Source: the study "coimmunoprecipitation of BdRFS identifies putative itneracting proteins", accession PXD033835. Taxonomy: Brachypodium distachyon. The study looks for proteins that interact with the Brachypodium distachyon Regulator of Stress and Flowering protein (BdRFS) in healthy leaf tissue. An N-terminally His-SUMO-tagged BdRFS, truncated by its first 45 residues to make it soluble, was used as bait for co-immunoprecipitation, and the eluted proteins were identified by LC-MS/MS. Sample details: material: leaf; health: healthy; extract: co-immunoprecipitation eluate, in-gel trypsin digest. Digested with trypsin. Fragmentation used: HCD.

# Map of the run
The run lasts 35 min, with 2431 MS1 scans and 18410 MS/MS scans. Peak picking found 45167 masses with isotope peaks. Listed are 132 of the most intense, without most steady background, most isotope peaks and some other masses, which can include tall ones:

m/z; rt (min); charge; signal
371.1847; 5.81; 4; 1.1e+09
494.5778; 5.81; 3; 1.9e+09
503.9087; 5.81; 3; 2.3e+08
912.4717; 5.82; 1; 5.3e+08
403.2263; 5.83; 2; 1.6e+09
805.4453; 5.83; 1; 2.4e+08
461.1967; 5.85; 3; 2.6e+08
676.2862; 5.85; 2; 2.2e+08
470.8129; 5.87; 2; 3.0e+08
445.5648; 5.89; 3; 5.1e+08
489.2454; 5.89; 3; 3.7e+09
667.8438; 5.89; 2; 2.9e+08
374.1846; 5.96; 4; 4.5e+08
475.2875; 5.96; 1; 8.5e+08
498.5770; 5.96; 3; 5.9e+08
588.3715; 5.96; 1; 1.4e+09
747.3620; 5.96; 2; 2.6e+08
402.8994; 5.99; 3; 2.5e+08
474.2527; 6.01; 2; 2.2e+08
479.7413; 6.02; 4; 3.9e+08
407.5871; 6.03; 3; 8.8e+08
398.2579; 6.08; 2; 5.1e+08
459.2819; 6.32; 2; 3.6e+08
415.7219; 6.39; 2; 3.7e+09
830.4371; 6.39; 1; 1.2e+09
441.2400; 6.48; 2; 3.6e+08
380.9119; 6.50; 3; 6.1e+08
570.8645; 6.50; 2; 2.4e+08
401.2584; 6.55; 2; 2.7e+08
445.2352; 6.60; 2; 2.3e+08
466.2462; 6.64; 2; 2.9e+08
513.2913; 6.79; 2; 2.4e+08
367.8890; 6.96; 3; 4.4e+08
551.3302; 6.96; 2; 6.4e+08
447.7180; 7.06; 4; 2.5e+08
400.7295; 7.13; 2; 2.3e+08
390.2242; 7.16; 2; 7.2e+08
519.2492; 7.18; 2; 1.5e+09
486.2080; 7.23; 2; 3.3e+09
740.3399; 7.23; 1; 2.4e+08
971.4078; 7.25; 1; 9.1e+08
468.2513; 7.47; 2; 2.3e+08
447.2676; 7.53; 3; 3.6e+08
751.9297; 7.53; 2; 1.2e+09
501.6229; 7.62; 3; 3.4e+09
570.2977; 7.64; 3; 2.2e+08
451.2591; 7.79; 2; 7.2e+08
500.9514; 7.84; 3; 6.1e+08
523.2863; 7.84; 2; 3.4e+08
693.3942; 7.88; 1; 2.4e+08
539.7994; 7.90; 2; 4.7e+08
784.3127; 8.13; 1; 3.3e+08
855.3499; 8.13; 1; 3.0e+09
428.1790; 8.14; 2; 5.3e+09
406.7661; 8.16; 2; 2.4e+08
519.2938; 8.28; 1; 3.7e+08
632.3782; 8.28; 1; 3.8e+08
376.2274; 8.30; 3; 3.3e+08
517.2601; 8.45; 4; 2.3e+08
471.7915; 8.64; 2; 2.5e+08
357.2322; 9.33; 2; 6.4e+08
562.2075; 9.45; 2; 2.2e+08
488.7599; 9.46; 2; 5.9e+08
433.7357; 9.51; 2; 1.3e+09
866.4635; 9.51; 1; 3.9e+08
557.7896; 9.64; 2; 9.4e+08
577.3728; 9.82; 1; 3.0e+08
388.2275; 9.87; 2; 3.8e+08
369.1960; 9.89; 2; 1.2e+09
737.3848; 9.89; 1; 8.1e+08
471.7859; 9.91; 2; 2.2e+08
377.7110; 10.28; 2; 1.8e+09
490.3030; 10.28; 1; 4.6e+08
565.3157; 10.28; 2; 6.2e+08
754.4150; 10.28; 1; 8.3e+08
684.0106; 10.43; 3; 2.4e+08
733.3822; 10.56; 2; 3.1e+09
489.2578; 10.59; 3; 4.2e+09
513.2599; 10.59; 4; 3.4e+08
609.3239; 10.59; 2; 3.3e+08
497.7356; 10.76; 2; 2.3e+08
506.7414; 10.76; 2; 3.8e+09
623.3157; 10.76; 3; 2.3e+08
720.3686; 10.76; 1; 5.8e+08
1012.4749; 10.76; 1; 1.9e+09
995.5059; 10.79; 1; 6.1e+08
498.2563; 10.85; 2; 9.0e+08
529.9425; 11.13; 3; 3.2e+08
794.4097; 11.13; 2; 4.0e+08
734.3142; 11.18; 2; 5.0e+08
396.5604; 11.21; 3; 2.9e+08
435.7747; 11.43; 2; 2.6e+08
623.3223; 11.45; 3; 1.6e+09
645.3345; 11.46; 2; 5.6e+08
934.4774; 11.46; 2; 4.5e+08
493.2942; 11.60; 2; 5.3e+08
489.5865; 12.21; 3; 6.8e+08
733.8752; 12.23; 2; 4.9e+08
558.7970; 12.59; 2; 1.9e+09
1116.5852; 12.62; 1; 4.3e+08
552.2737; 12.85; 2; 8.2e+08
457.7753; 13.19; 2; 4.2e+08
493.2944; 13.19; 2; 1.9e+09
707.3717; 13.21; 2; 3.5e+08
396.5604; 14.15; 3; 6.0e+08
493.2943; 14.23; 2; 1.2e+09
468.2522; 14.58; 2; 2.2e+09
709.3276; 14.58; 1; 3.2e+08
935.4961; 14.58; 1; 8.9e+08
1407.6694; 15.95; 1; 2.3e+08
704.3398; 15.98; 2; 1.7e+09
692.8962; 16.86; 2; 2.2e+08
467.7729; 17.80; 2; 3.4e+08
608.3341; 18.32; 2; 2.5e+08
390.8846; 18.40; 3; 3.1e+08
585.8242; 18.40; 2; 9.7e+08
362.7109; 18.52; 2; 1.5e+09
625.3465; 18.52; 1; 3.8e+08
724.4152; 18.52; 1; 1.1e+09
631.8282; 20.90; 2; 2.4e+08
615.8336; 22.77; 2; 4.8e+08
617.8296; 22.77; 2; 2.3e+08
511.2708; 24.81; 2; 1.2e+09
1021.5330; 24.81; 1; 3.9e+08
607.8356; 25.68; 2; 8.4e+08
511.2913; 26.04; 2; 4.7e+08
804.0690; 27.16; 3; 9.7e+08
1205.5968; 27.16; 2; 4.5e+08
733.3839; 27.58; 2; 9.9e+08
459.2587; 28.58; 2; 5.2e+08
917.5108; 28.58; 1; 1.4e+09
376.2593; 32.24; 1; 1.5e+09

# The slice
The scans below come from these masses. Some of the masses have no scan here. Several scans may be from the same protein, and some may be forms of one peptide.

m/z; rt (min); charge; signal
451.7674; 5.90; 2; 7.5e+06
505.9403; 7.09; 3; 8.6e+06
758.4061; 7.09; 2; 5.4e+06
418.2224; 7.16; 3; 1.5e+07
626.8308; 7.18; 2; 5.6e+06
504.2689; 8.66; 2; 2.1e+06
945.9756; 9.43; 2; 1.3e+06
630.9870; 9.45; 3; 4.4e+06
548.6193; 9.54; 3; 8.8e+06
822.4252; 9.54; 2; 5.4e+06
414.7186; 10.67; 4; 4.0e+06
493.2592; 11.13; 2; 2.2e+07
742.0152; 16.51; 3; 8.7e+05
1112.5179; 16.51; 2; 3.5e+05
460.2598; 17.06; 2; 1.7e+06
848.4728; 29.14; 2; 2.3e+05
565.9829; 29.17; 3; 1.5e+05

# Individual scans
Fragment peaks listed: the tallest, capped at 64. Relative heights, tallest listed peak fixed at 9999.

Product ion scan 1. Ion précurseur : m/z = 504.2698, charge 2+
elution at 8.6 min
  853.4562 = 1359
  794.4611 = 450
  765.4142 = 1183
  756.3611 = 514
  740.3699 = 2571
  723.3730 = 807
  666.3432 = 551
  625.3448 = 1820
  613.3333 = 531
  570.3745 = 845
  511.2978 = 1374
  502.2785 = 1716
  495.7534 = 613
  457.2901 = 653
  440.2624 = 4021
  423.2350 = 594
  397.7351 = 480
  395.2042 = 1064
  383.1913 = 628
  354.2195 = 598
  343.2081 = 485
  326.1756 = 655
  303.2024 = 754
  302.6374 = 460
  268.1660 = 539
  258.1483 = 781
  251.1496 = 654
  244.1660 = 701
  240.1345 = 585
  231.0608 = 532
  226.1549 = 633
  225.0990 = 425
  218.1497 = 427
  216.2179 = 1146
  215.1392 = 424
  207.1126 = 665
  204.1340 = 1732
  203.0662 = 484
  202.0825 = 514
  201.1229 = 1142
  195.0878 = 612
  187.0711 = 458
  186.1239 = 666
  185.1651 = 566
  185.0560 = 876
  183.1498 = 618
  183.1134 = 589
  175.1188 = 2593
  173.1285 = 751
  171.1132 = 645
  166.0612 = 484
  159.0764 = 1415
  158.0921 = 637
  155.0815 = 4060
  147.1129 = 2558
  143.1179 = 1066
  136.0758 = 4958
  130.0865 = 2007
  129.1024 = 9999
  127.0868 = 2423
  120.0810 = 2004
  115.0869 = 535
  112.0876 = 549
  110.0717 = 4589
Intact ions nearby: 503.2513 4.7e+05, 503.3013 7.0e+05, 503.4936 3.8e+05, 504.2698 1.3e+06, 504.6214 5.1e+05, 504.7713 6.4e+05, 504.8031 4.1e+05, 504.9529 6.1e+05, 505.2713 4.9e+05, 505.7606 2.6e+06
Ranking:
#1 GPLDNAPPAR (confidence 99%)
Protein: indole-3-glycerol-phosphate synthase (LOC100831910, A0A0Q3P2Y5)
Fragment annotation: 175.1188 = y1 +R; 343.2081 = y3 +PA; 440.2624 = y4 +P; 511.2978 = y5 +A; 625.3448 = y6 +N; 740.3699 = y7 +D; 853.4562 = y8 +L; 155.0815 = b2 +GP; 268.1660 = b3 +L; 383.1913 = b4 +D; 158.0921 = y1-NH3; 423.2350 = y4-NH3; 127.0868 = a2; 495.7534 = p-NH3(2+); 112.0876 = imm. R-NH3

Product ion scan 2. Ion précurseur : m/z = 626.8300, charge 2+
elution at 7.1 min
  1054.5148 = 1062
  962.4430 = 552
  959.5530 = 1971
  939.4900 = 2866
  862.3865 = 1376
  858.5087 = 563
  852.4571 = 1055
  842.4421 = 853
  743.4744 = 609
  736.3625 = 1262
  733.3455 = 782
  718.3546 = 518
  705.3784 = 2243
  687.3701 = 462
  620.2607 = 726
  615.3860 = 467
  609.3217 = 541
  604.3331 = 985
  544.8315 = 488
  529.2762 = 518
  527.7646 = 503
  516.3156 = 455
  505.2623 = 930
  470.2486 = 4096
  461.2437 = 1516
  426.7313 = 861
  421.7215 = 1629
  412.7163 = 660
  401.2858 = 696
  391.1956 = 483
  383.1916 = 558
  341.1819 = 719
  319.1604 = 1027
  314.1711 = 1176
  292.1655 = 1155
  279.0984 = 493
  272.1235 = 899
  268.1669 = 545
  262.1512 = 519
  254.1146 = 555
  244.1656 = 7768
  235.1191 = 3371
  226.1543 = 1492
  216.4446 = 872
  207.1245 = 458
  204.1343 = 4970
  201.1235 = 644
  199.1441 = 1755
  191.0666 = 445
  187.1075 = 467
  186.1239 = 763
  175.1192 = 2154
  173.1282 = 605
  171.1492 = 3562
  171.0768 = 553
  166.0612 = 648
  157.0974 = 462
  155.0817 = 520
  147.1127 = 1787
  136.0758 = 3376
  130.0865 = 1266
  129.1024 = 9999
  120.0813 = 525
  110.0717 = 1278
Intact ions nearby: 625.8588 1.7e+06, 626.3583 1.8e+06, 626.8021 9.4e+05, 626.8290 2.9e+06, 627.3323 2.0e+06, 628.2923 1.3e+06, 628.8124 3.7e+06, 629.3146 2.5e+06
Ranking:
#1 VVDPHTVSVDGK (confidence 99%)
Protein: Glutathione reductase (LOC100834653, I1H9E5)
Fragment annotation: 147.1127 = y1 +K; 204.1343 = y2 +G; 319.1604 = y3 +D; 505.2623 = y5 +SV; 604.3331 = y6 +V; 705.3784 = y7 +T; 842.4421 = y8 +H; 421.7215 = y8(2+); 939.4900 = y9 +P; 470.2486 = y9(2+); 1054.5148 = y10 +D; 527.7646 = y10(2+); 199.1441 = b2 +VV; 314.1711 = b3 +D; 129.1024 = y1-H2O; 130.0865 = y1-NH3; 186.1239 = y2-H2O; 187.1075 = y2-NH3; 687.3701 = y7-H2O; 412.7163 = y8-H2O(2+); 461.2437 = y9-H2O(2+); 171.1492 = a2; 272.1235 = VDG internal; 110.0717 = imm. H

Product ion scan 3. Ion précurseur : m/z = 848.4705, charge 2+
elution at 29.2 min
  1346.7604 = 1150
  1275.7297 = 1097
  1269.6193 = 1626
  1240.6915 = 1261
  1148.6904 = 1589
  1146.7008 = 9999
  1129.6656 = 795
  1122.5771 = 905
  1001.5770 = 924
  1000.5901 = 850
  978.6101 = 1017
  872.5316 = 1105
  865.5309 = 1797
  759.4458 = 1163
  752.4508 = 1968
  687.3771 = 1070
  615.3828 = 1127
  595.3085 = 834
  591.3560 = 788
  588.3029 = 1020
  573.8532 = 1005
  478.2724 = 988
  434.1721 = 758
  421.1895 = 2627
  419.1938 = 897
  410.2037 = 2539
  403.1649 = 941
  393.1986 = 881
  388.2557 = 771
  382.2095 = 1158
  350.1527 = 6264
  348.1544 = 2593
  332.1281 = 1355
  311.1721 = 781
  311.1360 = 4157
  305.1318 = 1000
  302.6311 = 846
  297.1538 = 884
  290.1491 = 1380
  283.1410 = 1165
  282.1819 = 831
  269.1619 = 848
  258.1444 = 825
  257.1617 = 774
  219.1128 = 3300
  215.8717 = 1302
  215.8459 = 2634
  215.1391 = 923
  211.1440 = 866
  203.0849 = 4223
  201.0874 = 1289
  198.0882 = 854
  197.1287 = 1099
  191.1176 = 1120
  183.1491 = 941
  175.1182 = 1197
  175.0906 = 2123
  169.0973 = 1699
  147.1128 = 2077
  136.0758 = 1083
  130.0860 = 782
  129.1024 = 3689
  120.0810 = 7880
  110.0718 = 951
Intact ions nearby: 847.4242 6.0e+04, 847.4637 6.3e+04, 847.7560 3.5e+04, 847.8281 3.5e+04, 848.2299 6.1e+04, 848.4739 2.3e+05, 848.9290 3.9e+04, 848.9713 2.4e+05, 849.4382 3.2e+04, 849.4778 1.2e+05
Ranking:
#1 MAFAEPAILHNLLQK (confidence 99%)
Protein: Uroporphyrinogen decarboxylase (LOC100822473, I1H5Q1)
Fragment annotation: 147.1128 = y1 +K; 388.2557 = y3 +LQ; 615.3828 = y5 +NL; 865.5309 = y7 +LH; 978.6101 = y8 +I; 1146.7008 = y10 +PA; 573.8532 = y10(2+); 203.0849 = b2 +MA; 350.1527 = b3 +F; 421.1895 = b4 +A; 129.1024 = y1-H2O; 130.0860 = y1-NH3; 257.1617 = y2-H2O; 258.1444 = y2-NH3; 1129.6656 = y10-NH3; 175.0906 = a2; 393.1986 = a4; 169.0973 = PA internal; 191.1176 = AF-CO internal; 201.0874 = AE internal; 219.1128 = AF internal; 282.1819 = PAI internal; 290.1491 = AFA internal; 348.1544 = FAE internal; 419.1938 = AFAE internal; 110.0718 = imm. H; 120.0810 = imm. F

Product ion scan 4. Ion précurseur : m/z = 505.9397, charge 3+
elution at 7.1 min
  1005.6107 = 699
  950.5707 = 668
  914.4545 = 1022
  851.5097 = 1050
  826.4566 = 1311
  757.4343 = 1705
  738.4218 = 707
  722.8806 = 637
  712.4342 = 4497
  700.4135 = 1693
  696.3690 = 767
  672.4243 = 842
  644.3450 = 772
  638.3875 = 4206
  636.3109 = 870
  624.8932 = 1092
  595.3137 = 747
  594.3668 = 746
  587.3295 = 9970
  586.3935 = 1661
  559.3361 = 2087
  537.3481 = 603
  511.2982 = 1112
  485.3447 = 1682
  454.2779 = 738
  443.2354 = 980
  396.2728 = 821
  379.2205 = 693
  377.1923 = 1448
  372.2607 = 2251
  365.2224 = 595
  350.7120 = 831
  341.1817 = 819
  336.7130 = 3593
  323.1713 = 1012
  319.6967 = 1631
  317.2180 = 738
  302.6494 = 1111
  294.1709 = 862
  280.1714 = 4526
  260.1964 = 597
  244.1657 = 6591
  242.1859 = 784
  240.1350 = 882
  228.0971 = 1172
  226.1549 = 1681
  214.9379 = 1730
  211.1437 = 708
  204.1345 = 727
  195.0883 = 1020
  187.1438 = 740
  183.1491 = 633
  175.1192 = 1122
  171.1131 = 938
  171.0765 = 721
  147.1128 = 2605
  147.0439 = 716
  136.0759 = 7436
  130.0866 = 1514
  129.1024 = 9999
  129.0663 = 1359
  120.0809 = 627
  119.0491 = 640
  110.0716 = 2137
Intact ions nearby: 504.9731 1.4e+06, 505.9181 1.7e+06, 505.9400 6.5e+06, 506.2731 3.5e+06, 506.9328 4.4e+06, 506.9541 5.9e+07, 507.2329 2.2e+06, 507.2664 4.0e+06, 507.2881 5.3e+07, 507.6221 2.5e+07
Ranking:
#1 AGNEGHVLNLGHGIK (confidence 90%)
Protein: Uroporphyrinogen decarboxylase (LOC100822473, I1H5Q1)
Fragment annotation: 147.1128 = y1 +K; 260.1964 = y2 +I; 317.2180 = y3 +G; 454.2779 = y4 +H; 511.2982 = y5 +G; 738.4218 = y7 +NL; 851.5097 = y8 +L; 950.5707 = y9 +V; 722.8806 = y14(2+); 129.0663 = b2 +AG; 129.1024 = y1-H2O; 130.0866 = y1-NH3; 242.1859 = y2-H2O; 110.0716 = imm. H

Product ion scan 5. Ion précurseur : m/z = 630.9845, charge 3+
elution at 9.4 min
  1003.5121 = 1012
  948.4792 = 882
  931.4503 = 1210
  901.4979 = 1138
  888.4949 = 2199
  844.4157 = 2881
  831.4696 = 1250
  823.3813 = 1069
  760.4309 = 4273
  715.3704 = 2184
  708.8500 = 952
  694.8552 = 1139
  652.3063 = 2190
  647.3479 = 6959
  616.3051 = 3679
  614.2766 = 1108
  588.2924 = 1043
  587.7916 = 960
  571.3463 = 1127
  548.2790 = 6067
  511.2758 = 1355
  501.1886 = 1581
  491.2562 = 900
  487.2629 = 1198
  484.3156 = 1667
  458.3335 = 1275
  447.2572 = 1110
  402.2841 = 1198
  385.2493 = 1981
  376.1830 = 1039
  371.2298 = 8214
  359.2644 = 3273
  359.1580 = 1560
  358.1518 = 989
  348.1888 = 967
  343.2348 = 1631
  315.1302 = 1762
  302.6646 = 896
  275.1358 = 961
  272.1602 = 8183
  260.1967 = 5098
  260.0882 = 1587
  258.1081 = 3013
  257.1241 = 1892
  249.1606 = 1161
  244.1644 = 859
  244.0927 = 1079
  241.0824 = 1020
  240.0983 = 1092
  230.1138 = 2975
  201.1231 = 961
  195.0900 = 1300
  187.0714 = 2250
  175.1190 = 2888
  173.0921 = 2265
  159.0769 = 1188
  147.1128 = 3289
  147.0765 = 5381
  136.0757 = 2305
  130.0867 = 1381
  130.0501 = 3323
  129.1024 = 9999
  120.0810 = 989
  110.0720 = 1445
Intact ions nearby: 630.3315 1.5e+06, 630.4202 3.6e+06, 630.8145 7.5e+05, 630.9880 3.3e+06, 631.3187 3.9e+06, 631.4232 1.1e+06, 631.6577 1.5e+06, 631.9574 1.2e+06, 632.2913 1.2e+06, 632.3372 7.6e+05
Ranking:
#1 RSTAAEVESKDEIVTQQ (confidence 99%)
Protein: Glutathione reductase (LOC100834653, I1H9E5)
Fragment annotation: 147.0765 = y1 +Q; 275.1358 = y2 +Q; 376.1830 = y3 +T; 487.2629 = b5; 616.3051 = b6 +E; 715.3704 = b7 +V; 844.4157 = b8 +E; 931.4503 = b9 +S; 587.7916 = b11(2+) +KD; 652.3063 = b12(2+) +E; 708.8500 = b13(2+) +I; 130.0501 = y1-NH3; 257.1241 = y2-H2O; 258.1081 = y2-NH3; 359.1580 = y3-NH3; 588.2924 = b11(2+) 13C
Likely interfering peptide: ADADGAIVGASGTR [z=2] - 175.1190 = y1; 187.0714 = b2; 491.2562 = y5; 548.2790 = y6; 614.2766 = b7; 647.3479 = y7; 760.4309 = y8; 831.4696 = y9; 888.4949 = y10; 1003.5121 = y11

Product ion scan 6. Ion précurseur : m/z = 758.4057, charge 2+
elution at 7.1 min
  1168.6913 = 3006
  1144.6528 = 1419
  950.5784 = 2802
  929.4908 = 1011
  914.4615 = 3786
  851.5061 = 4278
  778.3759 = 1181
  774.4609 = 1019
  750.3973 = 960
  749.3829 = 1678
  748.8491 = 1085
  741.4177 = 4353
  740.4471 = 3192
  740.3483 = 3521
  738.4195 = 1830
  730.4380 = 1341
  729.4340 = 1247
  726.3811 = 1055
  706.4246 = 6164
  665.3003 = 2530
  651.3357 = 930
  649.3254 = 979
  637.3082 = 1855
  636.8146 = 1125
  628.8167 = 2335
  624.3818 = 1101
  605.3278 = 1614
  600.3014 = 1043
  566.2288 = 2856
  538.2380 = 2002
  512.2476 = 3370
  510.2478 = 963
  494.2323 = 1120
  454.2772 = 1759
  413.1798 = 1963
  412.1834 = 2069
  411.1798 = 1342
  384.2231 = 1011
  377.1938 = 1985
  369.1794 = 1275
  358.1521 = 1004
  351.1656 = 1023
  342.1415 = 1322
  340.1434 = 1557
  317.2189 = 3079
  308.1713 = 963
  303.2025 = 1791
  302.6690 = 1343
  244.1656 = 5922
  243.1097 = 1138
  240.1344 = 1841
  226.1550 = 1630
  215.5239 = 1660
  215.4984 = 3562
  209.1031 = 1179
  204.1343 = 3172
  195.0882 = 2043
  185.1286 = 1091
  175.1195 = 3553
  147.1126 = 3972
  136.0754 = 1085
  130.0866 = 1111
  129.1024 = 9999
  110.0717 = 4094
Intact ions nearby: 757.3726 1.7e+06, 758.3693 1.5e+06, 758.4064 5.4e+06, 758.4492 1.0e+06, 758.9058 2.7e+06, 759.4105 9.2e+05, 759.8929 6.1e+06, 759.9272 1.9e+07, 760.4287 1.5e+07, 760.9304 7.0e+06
Same neutral mass as scan 4, at another charge and at about the same time. The peaks in common include scan 4's y1, y3, y4, y7, y8 and y9.
Ranking:
#1 AGNEGHVLNLGHGIK (confidence 99%)
Protein: Uroporphyrinogen decarboxylase (LOC100822473, I1H5Q1)
Fragment annotation: 147.1126 = y1 +K; 317.2189 = y3 +GI; 454.2772 = y4 +H; 624.3818 = y6 +LG; 738.4195 = y7 +N; 851.5061 = y8 +L; 950.5784 = y9 +V; 1144.6528 = y11 +GH; 243.1097 = b3 +AGN; 566.2288 = b6 +EGH; 665.3003 = b7 +V; 778.3759 = b8 +L; 600.3014 = b12(2+); 628.8167 = b13(2+) +G; 129.1024 = y1-H2O; 130.0866 = y1-NH3; 538.2380 = a6; 637.3082 = a7; 308.1713 = LGH internal; 110.0717 = imm. H

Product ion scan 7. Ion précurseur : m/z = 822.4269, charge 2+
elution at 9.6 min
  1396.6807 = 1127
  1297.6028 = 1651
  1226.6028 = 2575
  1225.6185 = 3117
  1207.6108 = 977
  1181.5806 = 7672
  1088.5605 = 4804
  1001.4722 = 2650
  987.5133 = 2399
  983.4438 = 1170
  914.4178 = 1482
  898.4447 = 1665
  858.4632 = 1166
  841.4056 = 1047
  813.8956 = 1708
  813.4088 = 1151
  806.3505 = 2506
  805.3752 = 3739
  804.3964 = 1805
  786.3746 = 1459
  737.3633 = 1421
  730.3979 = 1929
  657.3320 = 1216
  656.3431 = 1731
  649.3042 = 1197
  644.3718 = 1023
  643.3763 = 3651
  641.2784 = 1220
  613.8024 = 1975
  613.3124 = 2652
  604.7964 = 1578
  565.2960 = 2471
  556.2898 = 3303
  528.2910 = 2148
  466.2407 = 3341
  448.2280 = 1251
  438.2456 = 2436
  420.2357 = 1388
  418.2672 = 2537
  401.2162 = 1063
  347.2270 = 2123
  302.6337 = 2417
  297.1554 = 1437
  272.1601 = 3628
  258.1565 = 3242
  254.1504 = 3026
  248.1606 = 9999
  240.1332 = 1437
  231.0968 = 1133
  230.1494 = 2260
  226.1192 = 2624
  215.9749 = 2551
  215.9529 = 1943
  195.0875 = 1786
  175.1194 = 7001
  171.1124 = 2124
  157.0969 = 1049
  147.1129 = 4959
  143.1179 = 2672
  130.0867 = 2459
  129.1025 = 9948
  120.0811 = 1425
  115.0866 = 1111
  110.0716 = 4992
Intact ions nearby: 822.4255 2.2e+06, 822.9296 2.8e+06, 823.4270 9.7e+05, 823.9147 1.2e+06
Ranking:
#1 GITFHTEQSPQAVTK (confidence 99%)
Protein: Glutathione reductase (LOC100834653, I1H9E5)
Fragment annotation: 147.1129 = y1 +K; 248.1606 = y2 +T; 347.2270 = y3 +V; 418.2672 = y4 +A; 643.3763 = y6 +PQ; 730.3979 = y7 +S; 858.4632 = y8 +Q; 987.5133 = y9 +E; 1088.5605 = y10 +T; 1225.6185 = y11 +H; 613.3124 = y11(2+); 737.3633 = y13(2+) +TF; 171.1124 = b2 +GI; 272.1601 = b3 +T; 556.2898 = b5 +FH; 657.3320 = b6 +T; 786.3746 = b7 +E; 1001.4722 = b9 +QS; 1226.6028 = b11 +PQ; 613.8024 = b11(2+); 1297.6028 = b12 +A; 649.3042 = b12(2+); 1396.6807 = b13 +V; 129.1025 = y1-H2O; 130.0867 = y1-NH3; 230.1494 = y2-H2O; 1207.6108 = y11-H2O; 254.1504 = b3-H2O; 401.2162 = b4-H2O; 983.4438 = b9-H2O; 604.7964 = b11-H2O(2+); 143.1179 = a2; 528.2910 = a5; 813.4088 = p-H2O(2+); 813.8956 = p-NH3(2+); 226.1192 = PQ internal; 231.0968 = TE internal; 297.1554 = PQA internal; 110.0716 = imm. H; 120.0811 = imm. F

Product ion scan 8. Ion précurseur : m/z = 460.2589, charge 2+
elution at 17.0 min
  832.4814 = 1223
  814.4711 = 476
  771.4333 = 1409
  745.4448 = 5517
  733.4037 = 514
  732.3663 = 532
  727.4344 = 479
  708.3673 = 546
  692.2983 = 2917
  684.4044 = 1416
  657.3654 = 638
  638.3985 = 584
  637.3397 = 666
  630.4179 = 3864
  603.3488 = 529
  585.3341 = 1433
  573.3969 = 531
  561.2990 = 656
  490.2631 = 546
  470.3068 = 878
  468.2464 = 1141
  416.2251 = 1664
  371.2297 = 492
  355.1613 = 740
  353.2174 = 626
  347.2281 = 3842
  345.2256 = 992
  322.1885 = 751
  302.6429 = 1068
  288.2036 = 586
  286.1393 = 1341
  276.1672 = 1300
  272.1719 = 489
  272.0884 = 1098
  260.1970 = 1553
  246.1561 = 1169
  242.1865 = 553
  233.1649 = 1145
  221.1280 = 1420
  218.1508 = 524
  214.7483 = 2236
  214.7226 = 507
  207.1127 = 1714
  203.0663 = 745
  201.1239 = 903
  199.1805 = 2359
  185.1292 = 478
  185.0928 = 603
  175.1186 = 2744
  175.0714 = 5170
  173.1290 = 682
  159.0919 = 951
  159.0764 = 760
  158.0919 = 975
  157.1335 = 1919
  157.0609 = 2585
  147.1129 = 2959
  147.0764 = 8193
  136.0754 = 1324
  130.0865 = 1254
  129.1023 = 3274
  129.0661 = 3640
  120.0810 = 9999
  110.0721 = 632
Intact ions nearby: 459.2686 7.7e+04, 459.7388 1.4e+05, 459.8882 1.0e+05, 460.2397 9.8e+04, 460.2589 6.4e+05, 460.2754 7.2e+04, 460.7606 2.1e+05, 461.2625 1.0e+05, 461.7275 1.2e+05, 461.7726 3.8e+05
Ranking:
#1 SSDGLLSLK (confidence 99%)
Protein: Glutathione reductase (LOC100834653, I1H9E5)
Fragment annotation: 147.1129 = y1 +K; 260.1970 = y2 +L; 347.2281 = y3 +S; 573.3969 = y5 +LL; 630.4179 = y6 +G; 745.4448 = y7 +D; 832.4814 = y8 +S; 175.0714 = b2 +SS; 129.1023 = y1-H2O; 130.0865 = y1-NH3; 242.1865 = y2-H2O; 727.4344 = y7-H2O; 814.4711 = y8-H2O; 157.0609 = b2-H2O; 272.0884 = b3-H2O; 147.0764 = a2; 286.1393 = DGL internal; 371.2297 = GLLS internal

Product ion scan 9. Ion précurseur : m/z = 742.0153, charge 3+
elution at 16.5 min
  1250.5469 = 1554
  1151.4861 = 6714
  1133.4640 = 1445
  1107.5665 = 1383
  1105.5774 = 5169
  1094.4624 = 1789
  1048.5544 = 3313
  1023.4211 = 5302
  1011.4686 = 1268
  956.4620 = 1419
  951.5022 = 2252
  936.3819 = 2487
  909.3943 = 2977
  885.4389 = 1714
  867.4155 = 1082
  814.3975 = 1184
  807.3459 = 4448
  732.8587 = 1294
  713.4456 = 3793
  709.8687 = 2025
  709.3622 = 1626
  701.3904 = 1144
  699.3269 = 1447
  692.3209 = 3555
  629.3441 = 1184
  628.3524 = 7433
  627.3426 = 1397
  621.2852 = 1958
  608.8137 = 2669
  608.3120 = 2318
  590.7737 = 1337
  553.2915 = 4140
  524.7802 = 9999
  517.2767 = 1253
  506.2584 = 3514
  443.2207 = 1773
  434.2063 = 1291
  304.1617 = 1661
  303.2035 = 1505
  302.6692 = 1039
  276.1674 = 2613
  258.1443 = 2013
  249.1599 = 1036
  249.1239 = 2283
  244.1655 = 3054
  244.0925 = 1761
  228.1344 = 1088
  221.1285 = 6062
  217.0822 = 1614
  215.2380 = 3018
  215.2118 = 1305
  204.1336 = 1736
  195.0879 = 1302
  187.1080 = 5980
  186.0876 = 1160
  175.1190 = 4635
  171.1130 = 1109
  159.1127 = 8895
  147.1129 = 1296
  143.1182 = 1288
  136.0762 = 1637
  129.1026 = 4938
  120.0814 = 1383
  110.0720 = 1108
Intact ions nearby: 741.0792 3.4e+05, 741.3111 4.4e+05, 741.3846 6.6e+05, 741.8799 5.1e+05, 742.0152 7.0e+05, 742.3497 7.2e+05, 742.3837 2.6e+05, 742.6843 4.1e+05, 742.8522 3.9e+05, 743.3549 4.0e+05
Ranking:
#1 SVATTEAATAAVGASEDADTETR (confidence 99%)
Protein: Glucose-1-phosphate adenylyltransferase (LOC100839765, I1GNL6)
Fragment annotation: 175.1190 = y1 +R; 276.1674 = y2 +T; 506.2584 = y4 +TE; 621.2852 = y5 +D; 692.3209 = y6 +A; 807.3459 = y7 +D; 936.3819 = y8 +E; 1023.4211 = y9 +S; 1094.4624 = y10 +A; 1151.4861 = y11 +G; 1250.5469 = y12 +V; 187.1080 = b2 +SV; 258.1443 = b3 +A; 1133.4640 = y11-H2O; 814.3975 = b9-H2O; 885.4389 = b10-H2O; 956.4620 = b11-H2O; 159.1127 = a2; 228.1344 = AVG internal

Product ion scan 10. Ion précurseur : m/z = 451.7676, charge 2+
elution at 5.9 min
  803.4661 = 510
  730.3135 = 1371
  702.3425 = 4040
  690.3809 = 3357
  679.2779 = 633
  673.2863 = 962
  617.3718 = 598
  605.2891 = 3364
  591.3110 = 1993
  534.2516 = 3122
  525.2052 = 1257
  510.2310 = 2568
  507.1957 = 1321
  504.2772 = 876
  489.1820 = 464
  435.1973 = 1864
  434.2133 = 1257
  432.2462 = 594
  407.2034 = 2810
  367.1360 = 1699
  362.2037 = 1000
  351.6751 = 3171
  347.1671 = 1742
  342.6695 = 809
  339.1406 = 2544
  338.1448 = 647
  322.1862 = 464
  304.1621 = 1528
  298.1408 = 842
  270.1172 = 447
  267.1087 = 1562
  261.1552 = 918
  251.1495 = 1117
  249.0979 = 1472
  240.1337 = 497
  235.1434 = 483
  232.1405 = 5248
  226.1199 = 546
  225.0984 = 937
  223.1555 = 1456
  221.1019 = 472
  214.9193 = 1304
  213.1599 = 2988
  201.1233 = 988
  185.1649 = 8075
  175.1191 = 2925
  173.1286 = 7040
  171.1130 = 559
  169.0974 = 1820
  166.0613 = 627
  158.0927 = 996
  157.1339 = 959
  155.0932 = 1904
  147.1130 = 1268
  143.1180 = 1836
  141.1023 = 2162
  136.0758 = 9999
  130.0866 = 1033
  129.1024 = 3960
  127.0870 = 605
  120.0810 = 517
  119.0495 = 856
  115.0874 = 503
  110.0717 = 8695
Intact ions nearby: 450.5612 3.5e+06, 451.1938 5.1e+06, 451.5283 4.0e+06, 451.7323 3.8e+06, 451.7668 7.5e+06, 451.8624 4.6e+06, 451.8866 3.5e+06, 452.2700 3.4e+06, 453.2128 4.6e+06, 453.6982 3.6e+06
Ranking:
#1 VIVSAATNK (confidence 99%)
Protein: Glutathione reductase (LOC100834653, I1H9E5)
Fragment annotation: 147.1130 = y1 +K; 261.1552 = y2 +N; 362.2037 = y3 +T; 504.2772 = y5 +AA; 591.3110 = y6 +S; 690.3809 = y7 +V; 803.4661 = y8 +I; 213.1599 = b2 +VI; 129.1024 = y1-H2O; 130.0866 = y1-NH3; 185.1649 = a2

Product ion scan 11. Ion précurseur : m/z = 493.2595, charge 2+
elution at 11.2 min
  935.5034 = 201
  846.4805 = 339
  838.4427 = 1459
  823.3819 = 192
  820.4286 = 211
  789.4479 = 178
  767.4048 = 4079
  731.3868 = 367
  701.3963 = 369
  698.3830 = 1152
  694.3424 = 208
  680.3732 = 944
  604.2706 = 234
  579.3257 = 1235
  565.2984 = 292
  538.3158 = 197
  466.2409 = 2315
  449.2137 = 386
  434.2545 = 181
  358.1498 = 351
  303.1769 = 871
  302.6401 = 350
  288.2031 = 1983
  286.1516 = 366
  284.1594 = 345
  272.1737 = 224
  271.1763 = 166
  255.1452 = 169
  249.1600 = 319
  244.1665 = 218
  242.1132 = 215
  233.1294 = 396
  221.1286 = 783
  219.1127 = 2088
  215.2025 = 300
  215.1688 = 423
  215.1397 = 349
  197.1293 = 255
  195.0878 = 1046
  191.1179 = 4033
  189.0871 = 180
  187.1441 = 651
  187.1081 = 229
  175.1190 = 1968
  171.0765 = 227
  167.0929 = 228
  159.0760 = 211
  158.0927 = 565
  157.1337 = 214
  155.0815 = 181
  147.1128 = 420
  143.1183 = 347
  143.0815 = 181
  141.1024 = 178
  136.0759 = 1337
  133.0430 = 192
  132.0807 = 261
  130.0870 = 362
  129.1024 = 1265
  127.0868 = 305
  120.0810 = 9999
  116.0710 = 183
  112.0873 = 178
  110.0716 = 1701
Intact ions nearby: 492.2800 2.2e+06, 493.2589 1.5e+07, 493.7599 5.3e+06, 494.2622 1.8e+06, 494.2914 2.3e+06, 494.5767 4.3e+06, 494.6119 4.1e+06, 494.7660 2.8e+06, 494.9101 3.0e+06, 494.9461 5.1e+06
Ranking:
#1 FASTLYGAR (confidence 99%)
Protein: Glutathione reductase (LOC100834653, I1H9E5)
Fragment annotation: 175.1190 = y1 +R; 303.1769 = y3 +GA; 466.2409 = y4 +Y; 579.3257 = y5 +L; 680.3732 = y6 +T; 767.4048 = y7 +S; 838.4427 = y8 +A; 219.1127 = b2 +FA; 158.0927 = y1-NH3; 286.1516 = y3-NH3; 449.2137 = y4-NH3; 820.4286 = y8-H2O; 191.1179 = a2; 159.0760 = AS internal; 171.0765 = ST-H2O internal; 187.1441 = TL-CO internal; 189.0871 = ST internal; 197.1293 = TL-H2O internal; 215.1397 = TL internal; 112.0873 = imm. R-NH3; 120.0810 = imm. F; 136.0759 = imm. Y

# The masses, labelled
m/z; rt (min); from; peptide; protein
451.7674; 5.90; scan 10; VIVSAATNK; Glutathione reductase (I1H9E5)
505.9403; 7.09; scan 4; AGNEGHVLNLGHGIK; Uroporphyrinogen decarboxylase (I1H5Q1)
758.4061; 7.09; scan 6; AGNEGHVLNLGHGIK; Uroporphyrinogen decarboxylase (I1H5Q1)
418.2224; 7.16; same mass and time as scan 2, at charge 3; VVDPHTVSVDGK; Glutathione reductase (I1H9E5)
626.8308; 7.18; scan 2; VVDPHTVSVDGK; Glutathione reductase (I1H9E5)
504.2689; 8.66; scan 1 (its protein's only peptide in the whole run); GPLDNAPPAR; indole-3-glycerol-phosphate synthase (A0A0Q3P2Y5) (rests on one peptide)
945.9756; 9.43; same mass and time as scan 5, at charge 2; RSTAAEVESKDEIVTQQ; Glutathione reductase (I1H9E5)
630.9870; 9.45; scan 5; RSTAAEVESKDEIVTQQ; Glutathione reductase (I1H9E5)
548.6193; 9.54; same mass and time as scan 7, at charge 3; GITFHTEQSPQAVTK; Glutathione reductase (I1H9E5)
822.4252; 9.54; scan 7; GITFHTEQSPQAVTK; Glutathione reductase (I1H9E5)
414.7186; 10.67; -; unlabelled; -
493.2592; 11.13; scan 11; FASTLYGAR; Glutathione reductase (I1H9E5)
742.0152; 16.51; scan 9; SVATTEAATAAVGASEDADTETR; Glucose-1-phosphate adenylyltransferase (I1GNL6)
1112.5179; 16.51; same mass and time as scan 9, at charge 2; SVATTEAATAAVGASEDADTETR; Glucose-1-phosphate adenylyltransferase (I1GNL6)
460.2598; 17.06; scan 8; SSDGLLSLK; Glutathione reductase (I1H9E5)
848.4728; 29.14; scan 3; MAFAEPAILHNLLQK; Uroporphyrinogen decarboxylase (I1H5Q1)
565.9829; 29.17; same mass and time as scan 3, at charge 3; MAFAEPAILHNLLQK; Uroporphyrinogen decarboxylase (I1H5Q1)

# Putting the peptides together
- Scans 2, 5, 7, 8, 10 and 11: 6 peptides of Glutathione reductase (LOC100834653, I1H9E5). These scans cover residues 91-99, 197-208, 302-325, 470-478 and 535-551 of its 551 residues.
- Scans 3, 4 and 6: 2 peptides of Uroporphyrinogen decarboxylase (LOC100822473, I1H5Q1). These scans cover residues 216-230 and 359-373 of its 393 residues.